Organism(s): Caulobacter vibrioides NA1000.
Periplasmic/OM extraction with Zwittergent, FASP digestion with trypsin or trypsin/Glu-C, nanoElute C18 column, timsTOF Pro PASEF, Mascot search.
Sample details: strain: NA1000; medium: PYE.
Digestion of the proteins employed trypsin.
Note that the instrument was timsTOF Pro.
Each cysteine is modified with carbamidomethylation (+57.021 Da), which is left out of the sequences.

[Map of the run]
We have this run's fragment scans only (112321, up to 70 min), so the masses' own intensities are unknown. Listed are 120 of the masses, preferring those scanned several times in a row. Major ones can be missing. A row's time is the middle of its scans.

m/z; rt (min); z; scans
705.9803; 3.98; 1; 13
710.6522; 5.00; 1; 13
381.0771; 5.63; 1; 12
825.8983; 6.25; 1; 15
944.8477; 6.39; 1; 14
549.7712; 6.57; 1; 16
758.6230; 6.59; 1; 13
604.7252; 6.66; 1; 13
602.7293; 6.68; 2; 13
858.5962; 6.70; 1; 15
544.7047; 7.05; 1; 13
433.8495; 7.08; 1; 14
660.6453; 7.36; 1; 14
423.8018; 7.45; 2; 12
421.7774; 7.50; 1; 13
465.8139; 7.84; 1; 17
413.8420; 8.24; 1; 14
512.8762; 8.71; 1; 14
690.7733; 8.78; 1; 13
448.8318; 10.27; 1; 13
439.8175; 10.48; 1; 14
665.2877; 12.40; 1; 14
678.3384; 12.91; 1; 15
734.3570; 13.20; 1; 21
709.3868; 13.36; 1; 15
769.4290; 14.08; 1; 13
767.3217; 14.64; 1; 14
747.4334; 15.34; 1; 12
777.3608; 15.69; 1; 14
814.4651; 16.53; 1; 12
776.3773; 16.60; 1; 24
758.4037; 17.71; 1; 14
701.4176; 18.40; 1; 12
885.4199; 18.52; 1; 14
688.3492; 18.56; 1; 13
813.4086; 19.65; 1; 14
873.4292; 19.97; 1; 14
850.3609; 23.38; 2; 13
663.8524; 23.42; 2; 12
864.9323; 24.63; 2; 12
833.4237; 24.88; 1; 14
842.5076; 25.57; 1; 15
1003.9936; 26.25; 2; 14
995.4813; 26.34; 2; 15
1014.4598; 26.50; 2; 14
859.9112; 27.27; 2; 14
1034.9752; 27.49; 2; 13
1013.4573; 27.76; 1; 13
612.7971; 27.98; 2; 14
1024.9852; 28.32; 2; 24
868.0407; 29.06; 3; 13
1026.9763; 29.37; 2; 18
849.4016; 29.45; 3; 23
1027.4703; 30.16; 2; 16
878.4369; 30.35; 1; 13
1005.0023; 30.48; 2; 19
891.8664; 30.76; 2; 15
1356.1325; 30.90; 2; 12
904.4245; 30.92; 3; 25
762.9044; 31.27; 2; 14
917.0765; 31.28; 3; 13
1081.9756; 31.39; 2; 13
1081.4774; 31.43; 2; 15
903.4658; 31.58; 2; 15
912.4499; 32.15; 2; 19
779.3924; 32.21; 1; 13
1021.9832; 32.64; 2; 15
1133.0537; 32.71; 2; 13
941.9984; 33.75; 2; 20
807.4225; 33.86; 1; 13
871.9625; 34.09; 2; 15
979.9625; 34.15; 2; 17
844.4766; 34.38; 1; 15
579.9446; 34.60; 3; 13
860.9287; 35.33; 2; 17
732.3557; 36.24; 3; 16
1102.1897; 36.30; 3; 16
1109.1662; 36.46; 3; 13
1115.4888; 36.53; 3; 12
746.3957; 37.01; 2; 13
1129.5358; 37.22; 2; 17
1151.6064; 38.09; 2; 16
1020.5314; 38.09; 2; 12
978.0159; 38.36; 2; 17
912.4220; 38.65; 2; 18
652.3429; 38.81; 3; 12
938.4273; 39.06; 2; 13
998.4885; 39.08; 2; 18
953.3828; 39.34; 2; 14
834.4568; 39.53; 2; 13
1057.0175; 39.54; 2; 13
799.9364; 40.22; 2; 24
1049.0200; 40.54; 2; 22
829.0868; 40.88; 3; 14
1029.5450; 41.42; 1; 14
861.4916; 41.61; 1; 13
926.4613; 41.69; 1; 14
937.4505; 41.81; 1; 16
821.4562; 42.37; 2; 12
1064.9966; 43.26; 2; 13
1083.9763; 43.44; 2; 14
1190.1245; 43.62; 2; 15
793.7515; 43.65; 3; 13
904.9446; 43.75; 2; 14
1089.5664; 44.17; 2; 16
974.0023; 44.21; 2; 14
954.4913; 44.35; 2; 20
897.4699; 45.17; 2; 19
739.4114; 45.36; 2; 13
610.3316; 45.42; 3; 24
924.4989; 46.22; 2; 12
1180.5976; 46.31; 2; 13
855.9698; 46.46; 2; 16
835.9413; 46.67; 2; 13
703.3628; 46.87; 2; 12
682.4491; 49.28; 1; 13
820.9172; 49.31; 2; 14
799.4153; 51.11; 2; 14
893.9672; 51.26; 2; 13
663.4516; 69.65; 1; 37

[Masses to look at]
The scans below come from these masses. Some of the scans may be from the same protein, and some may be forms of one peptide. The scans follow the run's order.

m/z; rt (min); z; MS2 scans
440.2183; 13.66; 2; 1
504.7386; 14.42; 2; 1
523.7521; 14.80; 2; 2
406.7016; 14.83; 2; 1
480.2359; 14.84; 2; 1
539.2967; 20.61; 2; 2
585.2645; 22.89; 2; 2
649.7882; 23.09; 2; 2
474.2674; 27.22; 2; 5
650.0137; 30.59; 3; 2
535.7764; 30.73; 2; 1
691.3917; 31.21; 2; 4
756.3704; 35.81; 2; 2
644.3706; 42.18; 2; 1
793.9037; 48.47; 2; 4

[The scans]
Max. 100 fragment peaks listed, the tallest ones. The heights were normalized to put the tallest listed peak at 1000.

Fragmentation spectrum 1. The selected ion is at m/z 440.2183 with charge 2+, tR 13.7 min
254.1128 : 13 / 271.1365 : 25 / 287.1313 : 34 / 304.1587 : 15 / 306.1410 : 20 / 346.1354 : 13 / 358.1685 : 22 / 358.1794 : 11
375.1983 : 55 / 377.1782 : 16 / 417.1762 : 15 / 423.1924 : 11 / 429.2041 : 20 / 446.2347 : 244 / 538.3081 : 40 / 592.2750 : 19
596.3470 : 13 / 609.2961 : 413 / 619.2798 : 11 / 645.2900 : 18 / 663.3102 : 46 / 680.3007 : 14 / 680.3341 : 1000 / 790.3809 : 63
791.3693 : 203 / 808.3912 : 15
Peptide call: AQAYAAER
Est. probability: 0.99
Competing matches: none found
Fragment annotation:
| m/z | ion |
|---|---|
| 254.11 | b3-NH3 |
| 271.14 | b3 |
| 287.13 | y2-NH3 |
| 304.16 | y2 |
| 306.14 | int(AYA) |
| 358.17 | y3-NH3 |
| 375.20 | y3 |
| 377.18 | int(AYAA) |
| 417.18 | b4-NH3 |
| 429.20 | y4-NH3 |
| 446.23 | y4 |
| 592.28 | y5-NH3 |
| 609.30 | y5 |
| 663.31 | y6-NH3 |
| 680.33 | y6 |
| 790.38 | y7-H2O |
| 791.37 | y7-NH3 |
| 808.39 | y7 |

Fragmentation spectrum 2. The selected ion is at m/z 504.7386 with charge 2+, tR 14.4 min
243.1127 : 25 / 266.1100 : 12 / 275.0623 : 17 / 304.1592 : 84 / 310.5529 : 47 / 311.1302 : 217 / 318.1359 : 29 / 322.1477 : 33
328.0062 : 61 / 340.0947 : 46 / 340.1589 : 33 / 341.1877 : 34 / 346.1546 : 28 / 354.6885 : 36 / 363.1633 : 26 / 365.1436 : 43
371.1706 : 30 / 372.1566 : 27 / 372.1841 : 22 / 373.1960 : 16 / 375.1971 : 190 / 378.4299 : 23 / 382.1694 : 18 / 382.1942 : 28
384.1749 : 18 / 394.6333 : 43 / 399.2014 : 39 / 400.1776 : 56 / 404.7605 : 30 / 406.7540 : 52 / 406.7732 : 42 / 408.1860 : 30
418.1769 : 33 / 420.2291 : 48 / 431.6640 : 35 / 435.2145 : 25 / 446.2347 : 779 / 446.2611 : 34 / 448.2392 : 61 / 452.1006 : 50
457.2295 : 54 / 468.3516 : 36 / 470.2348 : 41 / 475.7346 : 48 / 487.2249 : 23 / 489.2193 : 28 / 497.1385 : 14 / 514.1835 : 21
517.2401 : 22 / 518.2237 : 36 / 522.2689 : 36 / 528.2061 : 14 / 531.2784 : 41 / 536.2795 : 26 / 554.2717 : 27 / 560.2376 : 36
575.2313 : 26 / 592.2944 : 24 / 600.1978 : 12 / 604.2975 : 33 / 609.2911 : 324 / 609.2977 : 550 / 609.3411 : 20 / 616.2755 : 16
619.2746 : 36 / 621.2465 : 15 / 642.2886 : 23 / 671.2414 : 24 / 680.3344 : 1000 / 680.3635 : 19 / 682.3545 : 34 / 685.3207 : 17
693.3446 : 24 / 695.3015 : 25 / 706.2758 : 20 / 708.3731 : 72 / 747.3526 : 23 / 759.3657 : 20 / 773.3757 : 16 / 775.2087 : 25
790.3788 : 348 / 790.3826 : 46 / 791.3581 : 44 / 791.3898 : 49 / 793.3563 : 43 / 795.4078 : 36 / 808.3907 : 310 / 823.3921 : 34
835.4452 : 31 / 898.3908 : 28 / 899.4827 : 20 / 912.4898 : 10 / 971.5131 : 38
Relative to scan 1, this peptide measures about 129.04 Da heavier. Shared peaks include that scan's y2, y3, y4, y5, y6 and y7. Moved by the same mass: that scan's b3 to 400.18 (b4 here).
Peptide call: EAQAYAAER
Est. probability: 0.99
Competing matches: none found
Fragment annotation:
| m/z | ion |
|---|---|
| 304.16 | y2 |
| 311.13 | b3-H2O |
| 363.16 | int(QAY) |
| 372.18 | a4 |
| 375.20 | y3 |
| 382.17 | b4-H2O |
| 400.18 | b4 |
| 446.23 | y4 |
| 609.30 | y5 |
| 616.28 | b6-H2O |
| 680.33 | y6 |
| 790.38 | y7-H2O |
| 791.36 | y7-NH3 |
| 808.39 | y7 |

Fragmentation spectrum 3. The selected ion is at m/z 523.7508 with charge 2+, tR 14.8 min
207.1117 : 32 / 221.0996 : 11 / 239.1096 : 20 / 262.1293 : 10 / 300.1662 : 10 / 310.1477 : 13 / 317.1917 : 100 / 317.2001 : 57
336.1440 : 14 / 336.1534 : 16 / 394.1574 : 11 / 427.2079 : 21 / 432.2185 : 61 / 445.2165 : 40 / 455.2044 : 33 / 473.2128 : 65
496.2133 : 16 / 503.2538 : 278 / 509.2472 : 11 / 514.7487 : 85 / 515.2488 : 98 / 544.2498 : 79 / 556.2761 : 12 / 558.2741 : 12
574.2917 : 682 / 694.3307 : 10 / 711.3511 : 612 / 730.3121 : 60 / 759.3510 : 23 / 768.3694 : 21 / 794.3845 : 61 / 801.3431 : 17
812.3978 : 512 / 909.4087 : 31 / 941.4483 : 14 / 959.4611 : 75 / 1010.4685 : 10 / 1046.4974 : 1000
Peptide call: SFTHAADAAR
Est. probability: 0.99
Competing matches: none found
Fragment annotation:
| m/z | ion |
|---|---|
| 207.11 | a2 |
| 300.17 | y3-NH3 |
| 310.15 | int(THA) |
| 317.19 | y3 |
| 336.15 | b3 |
| 432.22 | y4 |
| 445.22 | a4 |
| 455.20 | b4-H2O |
| 473.21 | b4 |
| 503.25 | y5 |
| 514.75 | precursor-H2O++ |
| 515.25 | precursor-H2O++ 13C |
| 544.25 | b5 |
| 556.28 | y6-H2O |
| 574.29 | y6 |
| 694.33 | y7-NH3 |
| 711.35 | y7 |
| 730.31 | b7 |
| 794.38 | y8-H2O |
| 801.34 | b8 |
| 812.40 | y8 |
| 941.45 | y9-H2O |
| 959.46 | y9 |
| 1046.50 | precursor |

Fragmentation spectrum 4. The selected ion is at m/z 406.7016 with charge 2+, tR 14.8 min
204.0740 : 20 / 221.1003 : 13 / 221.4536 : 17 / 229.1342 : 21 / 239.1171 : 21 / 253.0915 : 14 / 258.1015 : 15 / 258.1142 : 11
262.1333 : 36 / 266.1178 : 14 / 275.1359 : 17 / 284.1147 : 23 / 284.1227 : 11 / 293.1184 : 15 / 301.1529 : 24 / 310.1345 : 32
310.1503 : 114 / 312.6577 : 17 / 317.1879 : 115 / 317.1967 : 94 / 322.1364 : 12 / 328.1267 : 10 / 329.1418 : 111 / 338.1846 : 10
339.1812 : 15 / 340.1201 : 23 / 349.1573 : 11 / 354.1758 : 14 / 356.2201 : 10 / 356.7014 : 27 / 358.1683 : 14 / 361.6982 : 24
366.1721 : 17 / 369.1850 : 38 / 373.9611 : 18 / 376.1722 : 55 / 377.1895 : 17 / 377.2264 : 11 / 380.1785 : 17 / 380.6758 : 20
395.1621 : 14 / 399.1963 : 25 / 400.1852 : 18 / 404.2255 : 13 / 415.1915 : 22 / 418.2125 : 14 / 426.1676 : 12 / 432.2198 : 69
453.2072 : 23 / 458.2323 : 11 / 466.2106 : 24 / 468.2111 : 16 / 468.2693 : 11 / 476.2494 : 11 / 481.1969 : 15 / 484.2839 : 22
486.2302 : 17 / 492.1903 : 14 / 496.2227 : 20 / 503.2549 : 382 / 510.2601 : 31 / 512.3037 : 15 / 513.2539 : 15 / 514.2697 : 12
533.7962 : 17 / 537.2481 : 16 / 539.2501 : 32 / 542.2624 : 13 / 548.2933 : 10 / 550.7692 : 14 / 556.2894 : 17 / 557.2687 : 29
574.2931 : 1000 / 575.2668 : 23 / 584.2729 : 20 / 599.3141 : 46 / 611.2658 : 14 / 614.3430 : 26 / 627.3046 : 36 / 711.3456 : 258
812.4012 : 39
Relative to scan 3, the neutral mass is about 234.10 Da lighter. Recurring here: that scan's y3, y4, y5, y6 and y7. Shifted by that mass: scan 3's b4 to 239.12 (b2 here), b5 to 310.15 (b3 here), b7 to 496.22 (b5 here).
Peptide call: THAADAAR
Est. probability: 0.98
Competing matches: none found
Fragment annotation:
| m/z | ion |
|---|---|
| 221.10 | b2-H2O |
| 239.12 | b2 |
| 310.15 | b3 |
| 317.20 | y3 |
| 415.19 | y4-NH3 |
| 432.22 | y4 |
| 486.23 | y5-NH3 |
| 496.22 | b5 |
| 503.25 | y5 |
| 556.29 | y6-H2O |
| 557.27 | y6-NH3 |
| 574.29 | y6 |
| 711.35 | y7 |
| 812.40 | precursor |

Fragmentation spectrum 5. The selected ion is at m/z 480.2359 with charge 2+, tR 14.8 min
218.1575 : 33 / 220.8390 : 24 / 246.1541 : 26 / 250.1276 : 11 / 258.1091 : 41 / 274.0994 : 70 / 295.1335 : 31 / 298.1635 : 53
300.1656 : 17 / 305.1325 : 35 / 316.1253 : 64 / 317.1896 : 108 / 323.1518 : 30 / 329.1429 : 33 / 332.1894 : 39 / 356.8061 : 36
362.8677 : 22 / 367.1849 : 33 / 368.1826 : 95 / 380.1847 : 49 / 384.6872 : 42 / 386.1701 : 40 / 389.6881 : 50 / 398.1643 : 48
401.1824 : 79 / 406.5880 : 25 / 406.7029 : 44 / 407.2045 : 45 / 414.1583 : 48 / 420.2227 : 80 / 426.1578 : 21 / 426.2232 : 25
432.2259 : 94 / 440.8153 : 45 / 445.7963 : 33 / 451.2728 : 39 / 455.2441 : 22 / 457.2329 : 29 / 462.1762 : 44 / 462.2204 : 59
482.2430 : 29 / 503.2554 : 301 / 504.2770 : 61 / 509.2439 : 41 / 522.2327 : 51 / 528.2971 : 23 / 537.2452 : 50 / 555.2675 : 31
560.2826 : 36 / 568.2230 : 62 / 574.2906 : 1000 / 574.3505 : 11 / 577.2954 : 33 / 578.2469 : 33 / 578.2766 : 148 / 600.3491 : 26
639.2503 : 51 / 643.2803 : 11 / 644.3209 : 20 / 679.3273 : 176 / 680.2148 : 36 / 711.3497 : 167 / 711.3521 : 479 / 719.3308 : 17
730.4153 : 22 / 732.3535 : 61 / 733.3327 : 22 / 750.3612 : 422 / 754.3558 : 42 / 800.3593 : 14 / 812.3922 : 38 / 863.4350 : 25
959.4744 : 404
Relative to scan 3, this peptide measures about 87.03 Da lighter. The peaks in common include scan 3's y3, y4, y5, y6, y7 and y8. Moved by the same mass: that scan's b7 to 643.28 (b6 here).
Peptide call: FTHAADAAR
Est. probability: 0.99
Competing matches: none found
Fragment annotation:
| m/z | ion |
|---|---|
| 246.15 | y2 |
| 258.11 | int(AAD) |
| 300.17 | y3-NH3 |
| 317.19 | y3 |
| 329.14 | int(AADA) |
| 406.70 | y8++ |
| 407.20 | y8++ 13C |
| 432.23 | y4 |
| 503.26 | y5 |
| 574.29 | y6 |
| 643.28 | b6 |
| 711.35 | y7 |
| 812.39 | y8 |

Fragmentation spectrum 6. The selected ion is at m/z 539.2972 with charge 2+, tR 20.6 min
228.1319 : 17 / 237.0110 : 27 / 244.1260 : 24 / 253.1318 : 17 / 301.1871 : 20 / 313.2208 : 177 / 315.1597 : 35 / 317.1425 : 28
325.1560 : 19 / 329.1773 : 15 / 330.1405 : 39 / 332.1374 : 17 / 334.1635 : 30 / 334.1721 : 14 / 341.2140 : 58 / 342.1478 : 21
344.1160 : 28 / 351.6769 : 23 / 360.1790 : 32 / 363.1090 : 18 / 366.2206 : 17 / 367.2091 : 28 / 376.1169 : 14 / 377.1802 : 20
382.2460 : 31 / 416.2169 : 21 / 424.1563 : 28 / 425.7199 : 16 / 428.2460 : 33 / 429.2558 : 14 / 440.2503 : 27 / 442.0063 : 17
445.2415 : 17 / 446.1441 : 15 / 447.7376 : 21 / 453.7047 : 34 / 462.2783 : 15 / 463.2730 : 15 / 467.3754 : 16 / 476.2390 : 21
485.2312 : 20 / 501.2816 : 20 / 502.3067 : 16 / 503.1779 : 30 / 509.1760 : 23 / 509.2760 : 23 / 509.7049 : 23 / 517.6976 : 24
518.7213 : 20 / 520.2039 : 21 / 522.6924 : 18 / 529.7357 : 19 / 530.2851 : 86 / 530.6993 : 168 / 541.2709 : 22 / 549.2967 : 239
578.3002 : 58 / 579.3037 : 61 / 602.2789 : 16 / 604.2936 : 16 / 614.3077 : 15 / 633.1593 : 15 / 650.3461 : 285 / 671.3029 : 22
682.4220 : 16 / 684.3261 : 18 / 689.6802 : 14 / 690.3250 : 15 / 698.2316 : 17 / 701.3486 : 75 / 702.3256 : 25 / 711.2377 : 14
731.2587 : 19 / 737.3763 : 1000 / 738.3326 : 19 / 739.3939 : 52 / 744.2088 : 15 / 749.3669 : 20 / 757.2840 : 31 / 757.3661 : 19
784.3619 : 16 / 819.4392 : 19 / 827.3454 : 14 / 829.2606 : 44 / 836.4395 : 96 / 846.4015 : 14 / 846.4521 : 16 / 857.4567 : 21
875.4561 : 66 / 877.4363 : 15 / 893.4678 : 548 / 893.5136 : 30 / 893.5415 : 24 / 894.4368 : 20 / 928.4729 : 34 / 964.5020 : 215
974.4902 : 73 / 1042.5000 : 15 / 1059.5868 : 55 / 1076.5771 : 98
Peptide call: LAGVSTSTVSR
Est. probability: 0.99
Competing matches: none found
Fragment annotation:
| m/z | ion |
|---|---|
| 228.13 | int(AGV) |
| 244.13 | int(GVS) |
| 313.22 | a4 |
| 341.21 | b4 |
| 428.25 | b5 |
| 445.24 | y4-NH3 |
| 530.29 | precursor-H2O++ |
| 549.30 | y5 |
| 650.35 | y6 |
| 737.38 | y7 |
| 836.44 | y8 |
| 875.46 | y9-H2O |
| 893.47 | y9 |
| 964.50 | y10 |

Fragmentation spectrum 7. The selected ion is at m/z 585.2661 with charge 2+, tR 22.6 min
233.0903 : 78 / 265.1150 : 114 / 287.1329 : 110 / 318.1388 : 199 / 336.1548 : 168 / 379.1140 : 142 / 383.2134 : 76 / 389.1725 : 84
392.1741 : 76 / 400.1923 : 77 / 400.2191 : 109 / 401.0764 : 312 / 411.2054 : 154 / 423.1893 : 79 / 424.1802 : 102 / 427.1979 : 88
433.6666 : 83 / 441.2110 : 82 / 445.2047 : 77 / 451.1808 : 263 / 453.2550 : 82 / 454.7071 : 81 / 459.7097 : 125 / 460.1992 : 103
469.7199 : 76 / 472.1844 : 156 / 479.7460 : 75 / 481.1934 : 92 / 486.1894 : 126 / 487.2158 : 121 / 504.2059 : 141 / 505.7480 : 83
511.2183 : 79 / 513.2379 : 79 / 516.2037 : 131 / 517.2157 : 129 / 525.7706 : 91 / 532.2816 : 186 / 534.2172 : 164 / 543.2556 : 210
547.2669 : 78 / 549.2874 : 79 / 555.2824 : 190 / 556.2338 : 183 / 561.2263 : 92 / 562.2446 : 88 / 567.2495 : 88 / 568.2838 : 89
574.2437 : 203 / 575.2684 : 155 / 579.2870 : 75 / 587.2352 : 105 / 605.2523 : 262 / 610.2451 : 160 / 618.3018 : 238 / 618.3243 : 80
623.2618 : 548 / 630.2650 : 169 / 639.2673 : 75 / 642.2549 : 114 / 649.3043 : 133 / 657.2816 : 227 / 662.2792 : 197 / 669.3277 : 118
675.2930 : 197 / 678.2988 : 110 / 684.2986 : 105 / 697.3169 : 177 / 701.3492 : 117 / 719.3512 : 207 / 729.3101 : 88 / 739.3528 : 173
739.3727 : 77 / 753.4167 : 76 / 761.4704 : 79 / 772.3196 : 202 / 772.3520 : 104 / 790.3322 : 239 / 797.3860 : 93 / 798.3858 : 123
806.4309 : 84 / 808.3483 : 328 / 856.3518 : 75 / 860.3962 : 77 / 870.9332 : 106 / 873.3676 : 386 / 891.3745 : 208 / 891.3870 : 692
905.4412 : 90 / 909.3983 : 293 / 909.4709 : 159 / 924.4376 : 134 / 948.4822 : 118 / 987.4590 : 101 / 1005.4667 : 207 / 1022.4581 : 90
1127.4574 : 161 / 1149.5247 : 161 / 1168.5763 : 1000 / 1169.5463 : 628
Peptide call: AYTDTAGQTLE
Est. probability: 0.99
Competing matches: none found
Fragment annotation:
| m/z | ion |
|---|---|
| 287.13 | int(GQT) |
| 318.14 | b3-H2O |
| 336.15 | b3 |
| 400.22 | int(GQTL) |
| 451.18 | b4 |
| 481.19 | int(YTDT) |
| 534.22 | b5-H2O |
| 547.27 | y5 |
| 605.25 | b6-H2O |
| 618.30 | y6 |
| 623.26 | b6 |
| 662.28 | b7-H2O |
| 701.35 | y7-H2O |
| 719.35 | y7 |
| 790.33 | b8-H2O |
| 808.35 | b8 |
| 891.39 | b9-H2O |
| 909.40 | b9 |
| 1005.47 | b10-NH3 |
| 1022.46 | b10 |

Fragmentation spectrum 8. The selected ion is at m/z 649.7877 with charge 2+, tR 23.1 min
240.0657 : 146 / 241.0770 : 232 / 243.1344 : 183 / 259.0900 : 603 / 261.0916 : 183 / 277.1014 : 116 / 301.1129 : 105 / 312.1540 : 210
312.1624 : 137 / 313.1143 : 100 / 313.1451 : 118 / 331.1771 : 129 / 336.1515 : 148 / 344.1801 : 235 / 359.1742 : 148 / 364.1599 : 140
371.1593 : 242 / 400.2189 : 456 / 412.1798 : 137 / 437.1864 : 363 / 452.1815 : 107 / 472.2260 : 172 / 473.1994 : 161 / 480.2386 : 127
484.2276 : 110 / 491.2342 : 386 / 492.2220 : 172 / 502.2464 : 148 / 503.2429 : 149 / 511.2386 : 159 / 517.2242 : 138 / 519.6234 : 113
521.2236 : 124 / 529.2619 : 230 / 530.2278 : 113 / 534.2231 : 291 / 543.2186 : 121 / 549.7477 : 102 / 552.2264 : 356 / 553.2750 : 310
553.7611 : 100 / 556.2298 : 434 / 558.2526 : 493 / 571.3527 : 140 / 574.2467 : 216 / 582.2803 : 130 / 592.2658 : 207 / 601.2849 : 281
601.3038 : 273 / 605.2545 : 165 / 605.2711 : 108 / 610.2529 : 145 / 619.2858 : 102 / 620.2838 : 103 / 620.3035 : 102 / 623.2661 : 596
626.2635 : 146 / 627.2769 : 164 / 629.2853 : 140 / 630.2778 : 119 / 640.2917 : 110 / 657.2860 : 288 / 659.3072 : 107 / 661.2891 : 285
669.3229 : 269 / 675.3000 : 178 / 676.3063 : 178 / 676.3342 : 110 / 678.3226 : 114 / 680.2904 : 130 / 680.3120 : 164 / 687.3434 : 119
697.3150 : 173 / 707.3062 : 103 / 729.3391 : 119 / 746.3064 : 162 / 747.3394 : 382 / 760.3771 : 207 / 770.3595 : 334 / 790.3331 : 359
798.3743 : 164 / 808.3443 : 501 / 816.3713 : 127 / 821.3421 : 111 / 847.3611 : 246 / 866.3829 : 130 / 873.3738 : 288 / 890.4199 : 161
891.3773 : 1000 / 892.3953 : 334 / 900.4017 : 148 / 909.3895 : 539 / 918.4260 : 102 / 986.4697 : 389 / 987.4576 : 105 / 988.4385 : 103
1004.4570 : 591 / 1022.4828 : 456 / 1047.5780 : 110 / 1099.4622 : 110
Relative to scan 7, the neutral mass is about 129.04 Da heavier. Recurring here: scan 7's b3, b6, b8 and b9. Moved by the same mass: that scan's y5 to 676.31 (y6 here), y6 to 747.34 (y7 here).
Peptide call: AYTDTAGQTLEE
Est. probability: 0.99
Competing matches: none found
Fragment annotation:
| m/z | ion |
|---|---|
| 259.09 | y2-H2O |
| 277.10 | y2 |
| 336.15 | b3 |
| 344.18 | int(TLE) |
| 400.22 | int(GQTL) |
| 491.23 | y4 |
| 534.22 | b5-H2O |
| 552.23 | b5 |
| 601.28 | y5-H2O |
| 605.25 | b6-H2O |
| 619.29 | y5 |
| 623.27 | b6 |
| 676.31 | y6 |
| 680.29 | b7 |
| 729.34 | y7-H2O |
| 747.34 | y7 |
| 790.33 | b8-H2O |
| 808.34 | b8 |
| 891.38 | b9-H2O |
| 909.39 | b9 |
| 1004.46 | b10-H2O |
| 1022.48 | b10 |

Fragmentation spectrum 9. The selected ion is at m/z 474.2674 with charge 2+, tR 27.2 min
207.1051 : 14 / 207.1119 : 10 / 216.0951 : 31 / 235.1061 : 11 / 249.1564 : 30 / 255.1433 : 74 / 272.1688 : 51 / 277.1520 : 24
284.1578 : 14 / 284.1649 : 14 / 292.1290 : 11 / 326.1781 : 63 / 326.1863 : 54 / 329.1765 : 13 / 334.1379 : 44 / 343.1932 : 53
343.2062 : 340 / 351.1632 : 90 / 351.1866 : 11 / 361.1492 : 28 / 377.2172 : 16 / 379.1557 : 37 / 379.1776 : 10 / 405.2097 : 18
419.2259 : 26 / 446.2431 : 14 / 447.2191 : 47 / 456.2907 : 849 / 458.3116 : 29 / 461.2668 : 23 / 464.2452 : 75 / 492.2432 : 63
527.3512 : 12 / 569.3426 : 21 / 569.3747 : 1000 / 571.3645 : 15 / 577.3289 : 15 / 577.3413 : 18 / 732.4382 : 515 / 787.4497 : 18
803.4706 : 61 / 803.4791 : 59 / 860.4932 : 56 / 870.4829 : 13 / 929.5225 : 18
Peptide call: no confident match

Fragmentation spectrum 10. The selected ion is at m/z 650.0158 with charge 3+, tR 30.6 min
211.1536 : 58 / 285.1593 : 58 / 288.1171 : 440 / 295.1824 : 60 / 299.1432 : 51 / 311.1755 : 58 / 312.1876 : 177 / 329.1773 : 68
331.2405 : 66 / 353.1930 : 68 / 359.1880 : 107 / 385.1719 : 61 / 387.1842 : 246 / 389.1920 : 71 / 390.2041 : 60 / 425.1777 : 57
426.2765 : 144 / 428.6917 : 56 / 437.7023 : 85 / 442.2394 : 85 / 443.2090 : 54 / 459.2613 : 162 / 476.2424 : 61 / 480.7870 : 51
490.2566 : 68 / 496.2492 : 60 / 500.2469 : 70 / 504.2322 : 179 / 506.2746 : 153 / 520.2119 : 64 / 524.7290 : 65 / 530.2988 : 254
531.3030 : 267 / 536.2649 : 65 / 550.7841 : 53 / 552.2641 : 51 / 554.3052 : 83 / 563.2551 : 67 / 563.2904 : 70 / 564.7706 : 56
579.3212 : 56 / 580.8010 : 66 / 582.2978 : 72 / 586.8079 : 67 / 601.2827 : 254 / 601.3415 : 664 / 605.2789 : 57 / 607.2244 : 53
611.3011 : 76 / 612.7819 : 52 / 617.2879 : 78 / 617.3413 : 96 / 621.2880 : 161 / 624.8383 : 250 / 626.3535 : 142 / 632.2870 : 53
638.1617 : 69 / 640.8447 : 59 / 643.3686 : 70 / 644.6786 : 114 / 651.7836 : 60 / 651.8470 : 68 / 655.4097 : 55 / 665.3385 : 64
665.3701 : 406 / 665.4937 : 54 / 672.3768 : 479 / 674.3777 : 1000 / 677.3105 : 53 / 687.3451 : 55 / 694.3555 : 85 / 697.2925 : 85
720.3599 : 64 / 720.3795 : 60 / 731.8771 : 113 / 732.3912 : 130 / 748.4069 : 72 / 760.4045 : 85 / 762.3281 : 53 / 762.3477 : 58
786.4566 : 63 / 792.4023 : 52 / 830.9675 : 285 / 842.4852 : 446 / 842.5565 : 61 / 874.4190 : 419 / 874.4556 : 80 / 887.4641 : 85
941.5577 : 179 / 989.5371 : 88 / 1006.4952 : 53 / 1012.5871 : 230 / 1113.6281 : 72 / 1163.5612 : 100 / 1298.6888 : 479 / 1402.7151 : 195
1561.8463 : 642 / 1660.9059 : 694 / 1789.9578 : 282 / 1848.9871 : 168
Peptide call: TGEVVDPHTAVGLAAAQGVR
Est. probability: 0.99
Competing matches: none found
Fragment annotation:
| m/z | ion |
|---|---|
| 288.12 | b3 |
| 387.18 | b4 |
| 442.24 | y4-NH3 |
| 459.26 | y4 |
| 506.27 | int(PHTAV) |
| 530.30 | y5 |
| 554.31 | y17+++ |
| 563.29 | int(PHTAVG) |
| 582.30 | b12++ |
| 601.28 | b6 |
| 601.34 | y6 |
| 617.34 | y13-NH3++ |
| 665.34 | b14-H2O++ |
| 665.37 | y14-H2O++ |
| 672.38 | y7 |
| 674.38 | y14++ |
| 731.88 | y15++ |
| 830.97 | y17++ |
| 842.49 | y9 |
| 887.46 | b19++ |
| 941.56 | y10 |
| 1012.59 | y11 |
| 1113.63 | y12 |
| 1163.56 | b12 |
| 1561.85 | y16 |
| 1660.91 | y17 |
| 1789.96 | y18 |

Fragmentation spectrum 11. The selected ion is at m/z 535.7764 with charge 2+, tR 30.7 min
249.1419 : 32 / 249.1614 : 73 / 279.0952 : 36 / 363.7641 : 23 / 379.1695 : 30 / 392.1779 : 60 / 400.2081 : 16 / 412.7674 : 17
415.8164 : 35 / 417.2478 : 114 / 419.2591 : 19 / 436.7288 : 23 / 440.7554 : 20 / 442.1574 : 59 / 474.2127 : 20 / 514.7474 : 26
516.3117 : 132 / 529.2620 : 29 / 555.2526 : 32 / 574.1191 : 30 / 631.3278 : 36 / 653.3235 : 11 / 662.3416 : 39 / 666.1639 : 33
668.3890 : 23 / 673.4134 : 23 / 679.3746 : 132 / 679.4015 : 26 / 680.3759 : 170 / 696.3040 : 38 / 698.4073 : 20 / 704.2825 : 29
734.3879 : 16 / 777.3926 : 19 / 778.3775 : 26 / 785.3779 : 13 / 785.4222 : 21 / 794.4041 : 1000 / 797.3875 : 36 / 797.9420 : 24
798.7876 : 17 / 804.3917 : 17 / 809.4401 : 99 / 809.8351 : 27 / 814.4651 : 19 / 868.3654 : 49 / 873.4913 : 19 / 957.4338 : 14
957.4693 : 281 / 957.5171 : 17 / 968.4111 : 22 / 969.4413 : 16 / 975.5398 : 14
Peptide call: LYDYVLER
Est. probability: 0.99
Competing matches: none found
Fragment annotation:
| m/z | ion |
|---|---|
| 249.16 | a2 |
| 279.10 | int(YD) |
| 392.18 | b3 |
| 417.25 | y3 |
| 442.16 | int(YDY) |
| 516.31 | y4 |
| 555.25 | b4 |
| 662.34 | y5-NH3 |
| 679.37 | y5 |
| 777.39 | y6-NH3 |
| 794.40 | y6 |
| 957.47 | y7 |

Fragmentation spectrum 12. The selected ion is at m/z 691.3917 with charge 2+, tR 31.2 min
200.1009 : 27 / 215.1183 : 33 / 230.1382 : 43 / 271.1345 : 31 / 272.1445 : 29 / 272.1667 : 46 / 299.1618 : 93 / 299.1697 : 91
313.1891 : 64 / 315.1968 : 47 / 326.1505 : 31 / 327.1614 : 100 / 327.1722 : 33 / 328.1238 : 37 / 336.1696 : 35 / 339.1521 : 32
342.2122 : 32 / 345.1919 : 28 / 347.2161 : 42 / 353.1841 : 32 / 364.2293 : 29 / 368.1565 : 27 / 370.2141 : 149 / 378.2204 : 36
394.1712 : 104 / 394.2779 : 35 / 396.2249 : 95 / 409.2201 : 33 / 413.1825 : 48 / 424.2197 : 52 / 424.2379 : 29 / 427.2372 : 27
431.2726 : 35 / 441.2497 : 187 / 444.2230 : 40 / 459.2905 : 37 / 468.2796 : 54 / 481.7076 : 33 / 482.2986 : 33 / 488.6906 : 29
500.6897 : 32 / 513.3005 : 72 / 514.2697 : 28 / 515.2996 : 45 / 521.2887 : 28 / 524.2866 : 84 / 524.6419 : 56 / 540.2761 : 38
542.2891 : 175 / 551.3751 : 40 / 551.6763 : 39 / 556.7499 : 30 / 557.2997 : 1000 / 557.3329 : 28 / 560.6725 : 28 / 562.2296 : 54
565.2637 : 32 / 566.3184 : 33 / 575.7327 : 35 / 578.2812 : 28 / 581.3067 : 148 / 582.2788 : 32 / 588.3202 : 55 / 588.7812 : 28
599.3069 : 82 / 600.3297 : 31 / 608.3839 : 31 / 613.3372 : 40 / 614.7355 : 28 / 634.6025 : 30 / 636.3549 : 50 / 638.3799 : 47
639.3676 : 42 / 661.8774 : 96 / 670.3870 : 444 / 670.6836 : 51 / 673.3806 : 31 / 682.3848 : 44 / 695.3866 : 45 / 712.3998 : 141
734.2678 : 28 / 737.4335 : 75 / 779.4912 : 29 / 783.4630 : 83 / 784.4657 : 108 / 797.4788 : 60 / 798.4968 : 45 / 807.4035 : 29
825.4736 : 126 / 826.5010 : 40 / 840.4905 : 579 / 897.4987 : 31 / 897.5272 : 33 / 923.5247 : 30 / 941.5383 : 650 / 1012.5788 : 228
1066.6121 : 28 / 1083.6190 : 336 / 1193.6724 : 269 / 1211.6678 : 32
Peptide call: AVQAATGLLPSTPR
Est. probability: 0.99
Competing matches: none found
Fragment annotation:
| m/z | ion |
|---|---|
| 200.10 | int(QA) |
| 272.17 | y2 |
| 299.17 | b3 |
| 342.21 | a4 |
| 353.18 | b4-NH3 |
| 370.21 | b4 |
| 424.22 | b5-NH3 |
| 441.25 | b5 |
| 524.29 | b6-H2O |
| 540.28 | y5-NH3 |
| 542.29 | b6 |
| 557.30 | y5 |
| 581.31 | b7-H2O |
| 582.28 | b7-NH3 |
| 599.31 | b7 |
| 670.39 | y6 |
| 682.38 | precursor-H2O++ |
| 712.40 | b8 |
| 783.46 | y7 |
| 797.48 | a9 |
| 825.47 | b9 |
| 840.49 | y8 |
| 923.52 | y9-H2O |
| 941.54 | y9 |
| 1012.58 | y10 |
| 1083.62 | y11 |
| 1193.67 | y12-H2O |
| 1211.67 | y12 |

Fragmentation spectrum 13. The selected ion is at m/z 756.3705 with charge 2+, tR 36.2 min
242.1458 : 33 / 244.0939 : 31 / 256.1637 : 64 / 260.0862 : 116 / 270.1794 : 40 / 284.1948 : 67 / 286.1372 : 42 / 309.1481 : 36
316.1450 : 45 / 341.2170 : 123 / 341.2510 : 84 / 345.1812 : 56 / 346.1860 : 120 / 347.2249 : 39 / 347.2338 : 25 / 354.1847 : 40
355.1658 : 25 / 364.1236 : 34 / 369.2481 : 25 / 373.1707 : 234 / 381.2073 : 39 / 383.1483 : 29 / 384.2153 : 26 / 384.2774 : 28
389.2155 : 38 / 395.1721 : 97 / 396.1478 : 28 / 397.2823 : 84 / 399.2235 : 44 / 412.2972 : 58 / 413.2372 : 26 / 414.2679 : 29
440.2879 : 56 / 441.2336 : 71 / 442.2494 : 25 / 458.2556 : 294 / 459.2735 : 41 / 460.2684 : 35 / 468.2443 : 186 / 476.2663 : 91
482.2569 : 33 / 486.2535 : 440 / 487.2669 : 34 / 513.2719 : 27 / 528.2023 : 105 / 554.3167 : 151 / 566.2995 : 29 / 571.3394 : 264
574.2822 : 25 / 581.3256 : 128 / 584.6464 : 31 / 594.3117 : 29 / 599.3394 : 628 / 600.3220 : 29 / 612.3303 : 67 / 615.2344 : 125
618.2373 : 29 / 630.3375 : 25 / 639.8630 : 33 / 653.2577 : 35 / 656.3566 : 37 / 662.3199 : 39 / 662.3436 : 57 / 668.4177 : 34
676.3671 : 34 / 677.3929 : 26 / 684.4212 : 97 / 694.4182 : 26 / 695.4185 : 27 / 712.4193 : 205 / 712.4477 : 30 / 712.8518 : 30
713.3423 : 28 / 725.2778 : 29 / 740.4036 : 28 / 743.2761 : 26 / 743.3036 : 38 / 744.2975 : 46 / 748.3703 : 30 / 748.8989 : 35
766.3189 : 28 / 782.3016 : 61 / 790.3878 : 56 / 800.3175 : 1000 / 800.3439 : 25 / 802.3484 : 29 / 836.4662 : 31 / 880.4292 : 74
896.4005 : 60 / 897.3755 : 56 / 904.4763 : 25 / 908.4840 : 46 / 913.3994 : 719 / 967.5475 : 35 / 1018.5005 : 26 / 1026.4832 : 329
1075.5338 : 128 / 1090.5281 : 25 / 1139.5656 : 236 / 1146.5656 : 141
Peptide call: SDGLLIIGQSDQHE
Est. probability: 0.99
Competing matches: none found
Fragment annotation:
| m/z | ion |
|---|---|
| 244.09 | int(DQ) |
| 260.09 | b3 |
| 284.19 | int(GLL) |
| 286.14 | int(DGL) |
| 373.17 | b4 |
| 396.15 | y3-NH3 |
| 397.28 | int(GLLI) |
| 399.22 | int(DGLL) |
| 468.24 | b5-H2O |
| 486.25 | b5 |
| 528.20 | y4 |
| 571.34 | a6 |
| 581.33 | b6-H2O |
| 599.34 | b6 |
| 615.23 | y5 |
| 694.42 | b7-H2O |
| 712.42 | b7 |
| 712.85 | y13++ |
| 725.28 | y6-H2O |
| 782.30 | y7-H2O |
| 800.32 | y7 |
| 913.40 | y8 |
| 1026.48 | y9 |
| 1139.57 | y10 |

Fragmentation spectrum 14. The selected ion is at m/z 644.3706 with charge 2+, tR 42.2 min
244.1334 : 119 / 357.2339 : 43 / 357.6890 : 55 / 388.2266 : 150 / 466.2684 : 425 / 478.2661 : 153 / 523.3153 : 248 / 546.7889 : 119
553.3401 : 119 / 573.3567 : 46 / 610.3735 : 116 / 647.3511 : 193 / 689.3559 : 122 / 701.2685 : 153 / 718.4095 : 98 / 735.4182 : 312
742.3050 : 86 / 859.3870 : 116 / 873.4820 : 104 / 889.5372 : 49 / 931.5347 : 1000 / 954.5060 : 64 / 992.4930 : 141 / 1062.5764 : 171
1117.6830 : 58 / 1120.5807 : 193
Peptide call: ATALPVYALGGVR
Est. probability: 0.70
Competing matches: none found
Fragment annotation:
| m/z | ion |
|---|---|
| 244.13 | b3 |
| 388.23 | y4 |
| 466.27 | y9++ |
| 553.34 | b6 |
| 735.42 | y7 |
| 931.53 | y9 |

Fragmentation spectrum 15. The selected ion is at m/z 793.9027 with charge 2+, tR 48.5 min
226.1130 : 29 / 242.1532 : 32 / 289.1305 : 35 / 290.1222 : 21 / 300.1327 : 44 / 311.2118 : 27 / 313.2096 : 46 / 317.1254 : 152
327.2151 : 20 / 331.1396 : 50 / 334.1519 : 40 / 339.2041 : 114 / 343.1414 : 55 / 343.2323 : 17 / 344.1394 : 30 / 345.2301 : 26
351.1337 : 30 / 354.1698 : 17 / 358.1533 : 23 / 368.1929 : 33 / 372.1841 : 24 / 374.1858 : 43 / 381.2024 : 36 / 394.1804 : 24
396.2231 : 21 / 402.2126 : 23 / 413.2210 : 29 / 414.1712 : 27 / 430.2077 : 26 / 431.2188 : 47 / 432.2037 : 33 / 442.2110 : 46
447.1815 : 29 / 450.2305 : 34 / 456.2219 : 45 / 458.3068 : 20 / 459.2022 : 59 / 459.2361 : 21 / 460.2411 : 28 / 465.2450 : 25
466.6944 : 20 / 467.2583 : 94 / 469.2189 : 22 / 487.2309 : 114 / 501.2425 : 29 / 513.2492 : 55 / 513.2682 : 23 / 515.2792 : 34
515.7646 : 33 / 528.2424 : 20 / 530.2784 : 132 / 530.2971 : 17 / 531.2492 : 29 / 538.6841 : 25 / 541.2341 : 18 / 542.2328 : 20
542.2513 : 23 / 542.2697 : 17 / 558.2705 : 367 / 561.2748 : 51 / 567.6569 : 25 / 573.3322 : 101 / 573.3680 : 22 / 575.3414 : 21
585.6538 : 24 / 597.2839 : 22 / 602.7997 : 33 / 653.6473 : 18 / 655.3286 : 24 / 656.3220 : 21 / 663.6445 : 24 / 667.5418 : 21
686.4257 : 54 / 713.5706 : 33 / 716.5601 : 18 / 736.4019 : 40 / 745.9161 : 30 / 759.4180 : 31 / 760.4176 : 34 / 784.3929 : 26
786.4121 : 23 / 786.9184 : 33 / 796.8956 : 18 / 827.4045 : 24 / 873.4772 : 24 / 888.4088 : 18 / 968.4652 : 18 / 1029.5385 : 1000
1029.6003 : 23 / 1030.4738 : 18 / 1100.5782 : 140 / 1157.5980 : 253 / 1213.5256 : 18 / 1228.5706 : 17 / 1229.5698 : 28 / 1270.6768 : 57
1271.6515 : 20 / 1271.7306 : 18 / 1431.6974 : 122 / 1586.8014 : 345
Peptide call: VGCLGAPDMIDVIAR
Est. probability: 0.99
Competing matches: none found
Fragment annotation:
| m/z | ion |
|---|---|
| 289.13 | a3 |
| 317.13 | b3 |
| 339.20 | int(LGAP) |
| 430.21 | b4 |
| 458.31 | y4 |
| 459.24 | a5 |
| 469.22 | b5-H2O |
| 487.23 | b5 |
| 515.28 | y9++ |
| 530.28 | a6 |
| 542.27 | y10-NH3++ |
| 558.27 | b6 |
| 573.33 | y5 |
| 655.33 | b7 |
| 686.43 | y6 |
| 1029.54 | y9 |
| 1100.58 | y10 |
| 1157.60 | y11 |
| 1228.57 | b12 |
| 1270.68 | y12 |
| 1586.80 | precursor |

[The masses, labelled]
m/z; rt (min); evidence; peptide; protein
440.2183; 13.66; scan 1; AQAYAAER; DUF883 domain-containing protein (A0A0H3CC69)
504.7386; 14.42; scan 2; EAQAYAAER; DUF883 domain-containing protein (A0A0H3CC69)
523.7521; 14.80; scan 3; SFTHAADAAR; DUF883 domain-containing protein (A0A0H3CC69)
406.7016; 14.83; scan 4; THAADAAR; DUF883 domain-containing protein (A0A0H3CC69)
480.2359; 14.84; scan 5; FTHAADAAR; DUF883 domain-containing protein (A0A0H3CC69)
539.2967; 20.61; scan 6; LAGVSTSTVSR; LacI-family transcriptional regulator SucR (A0A0H3C7J3)
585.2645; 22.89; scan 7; AYTDTAGQTLE; DUF883 domain-containing protein (A0A0H3CC69)
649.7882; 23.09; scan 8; AYTDTAGQTLEE; DUF883 domain-containing protein (A0A0H3CC69)
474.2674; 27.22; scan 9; unassigned; -
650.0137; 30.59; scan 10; TGEVVDPHTAVGLAAAQGVR; Threonine synthase (A0A0H3CCG0)
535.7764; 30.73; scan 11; LYDYVLER; Threonine synthase (A0A0H3CCG0)
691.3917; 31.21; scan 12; AVQAATGLLPSTPR; Threonine synthase (A0A0H3CCG0)
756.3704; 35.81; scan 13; SDGLLIIGQSDQHE; LacI-family transcriptional regulator SucR (A0A0H3C7J3)
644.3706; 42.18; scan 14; ATALPVYALGGVR (uncertain); Thiamine monophosphate synthase TenI (A0A0H3CDD5), if the peptide is right
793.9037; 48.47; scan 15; VGCLGAPDMIDVIAR; Acetylornithine deacetylase (A0A0H3CFT4)

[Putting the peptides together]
- Scans 1, 2, 3, 4, 5, 7 and 8: 7 peptides of DUF883 domain-containing protein (CCNA_03674, A0A0H3CC69). These scans cover residues 28-37 and 64-83 of its 114 residues.
- Scans 6 and 13: 2 peptides of LacI-family transcriptional regulator SucR (CCNA_01195, A0A0H3C7J3). These scans cover residues 21-31 and 132-145 of its 341 residues.
- Scans 10, 11 and 12: 3 peptides of Threonine synthase (CCNA_03510, A0A0H3CCG0). These scans cover residues 122-129, 379-398 and 419-432 of its 465 residues.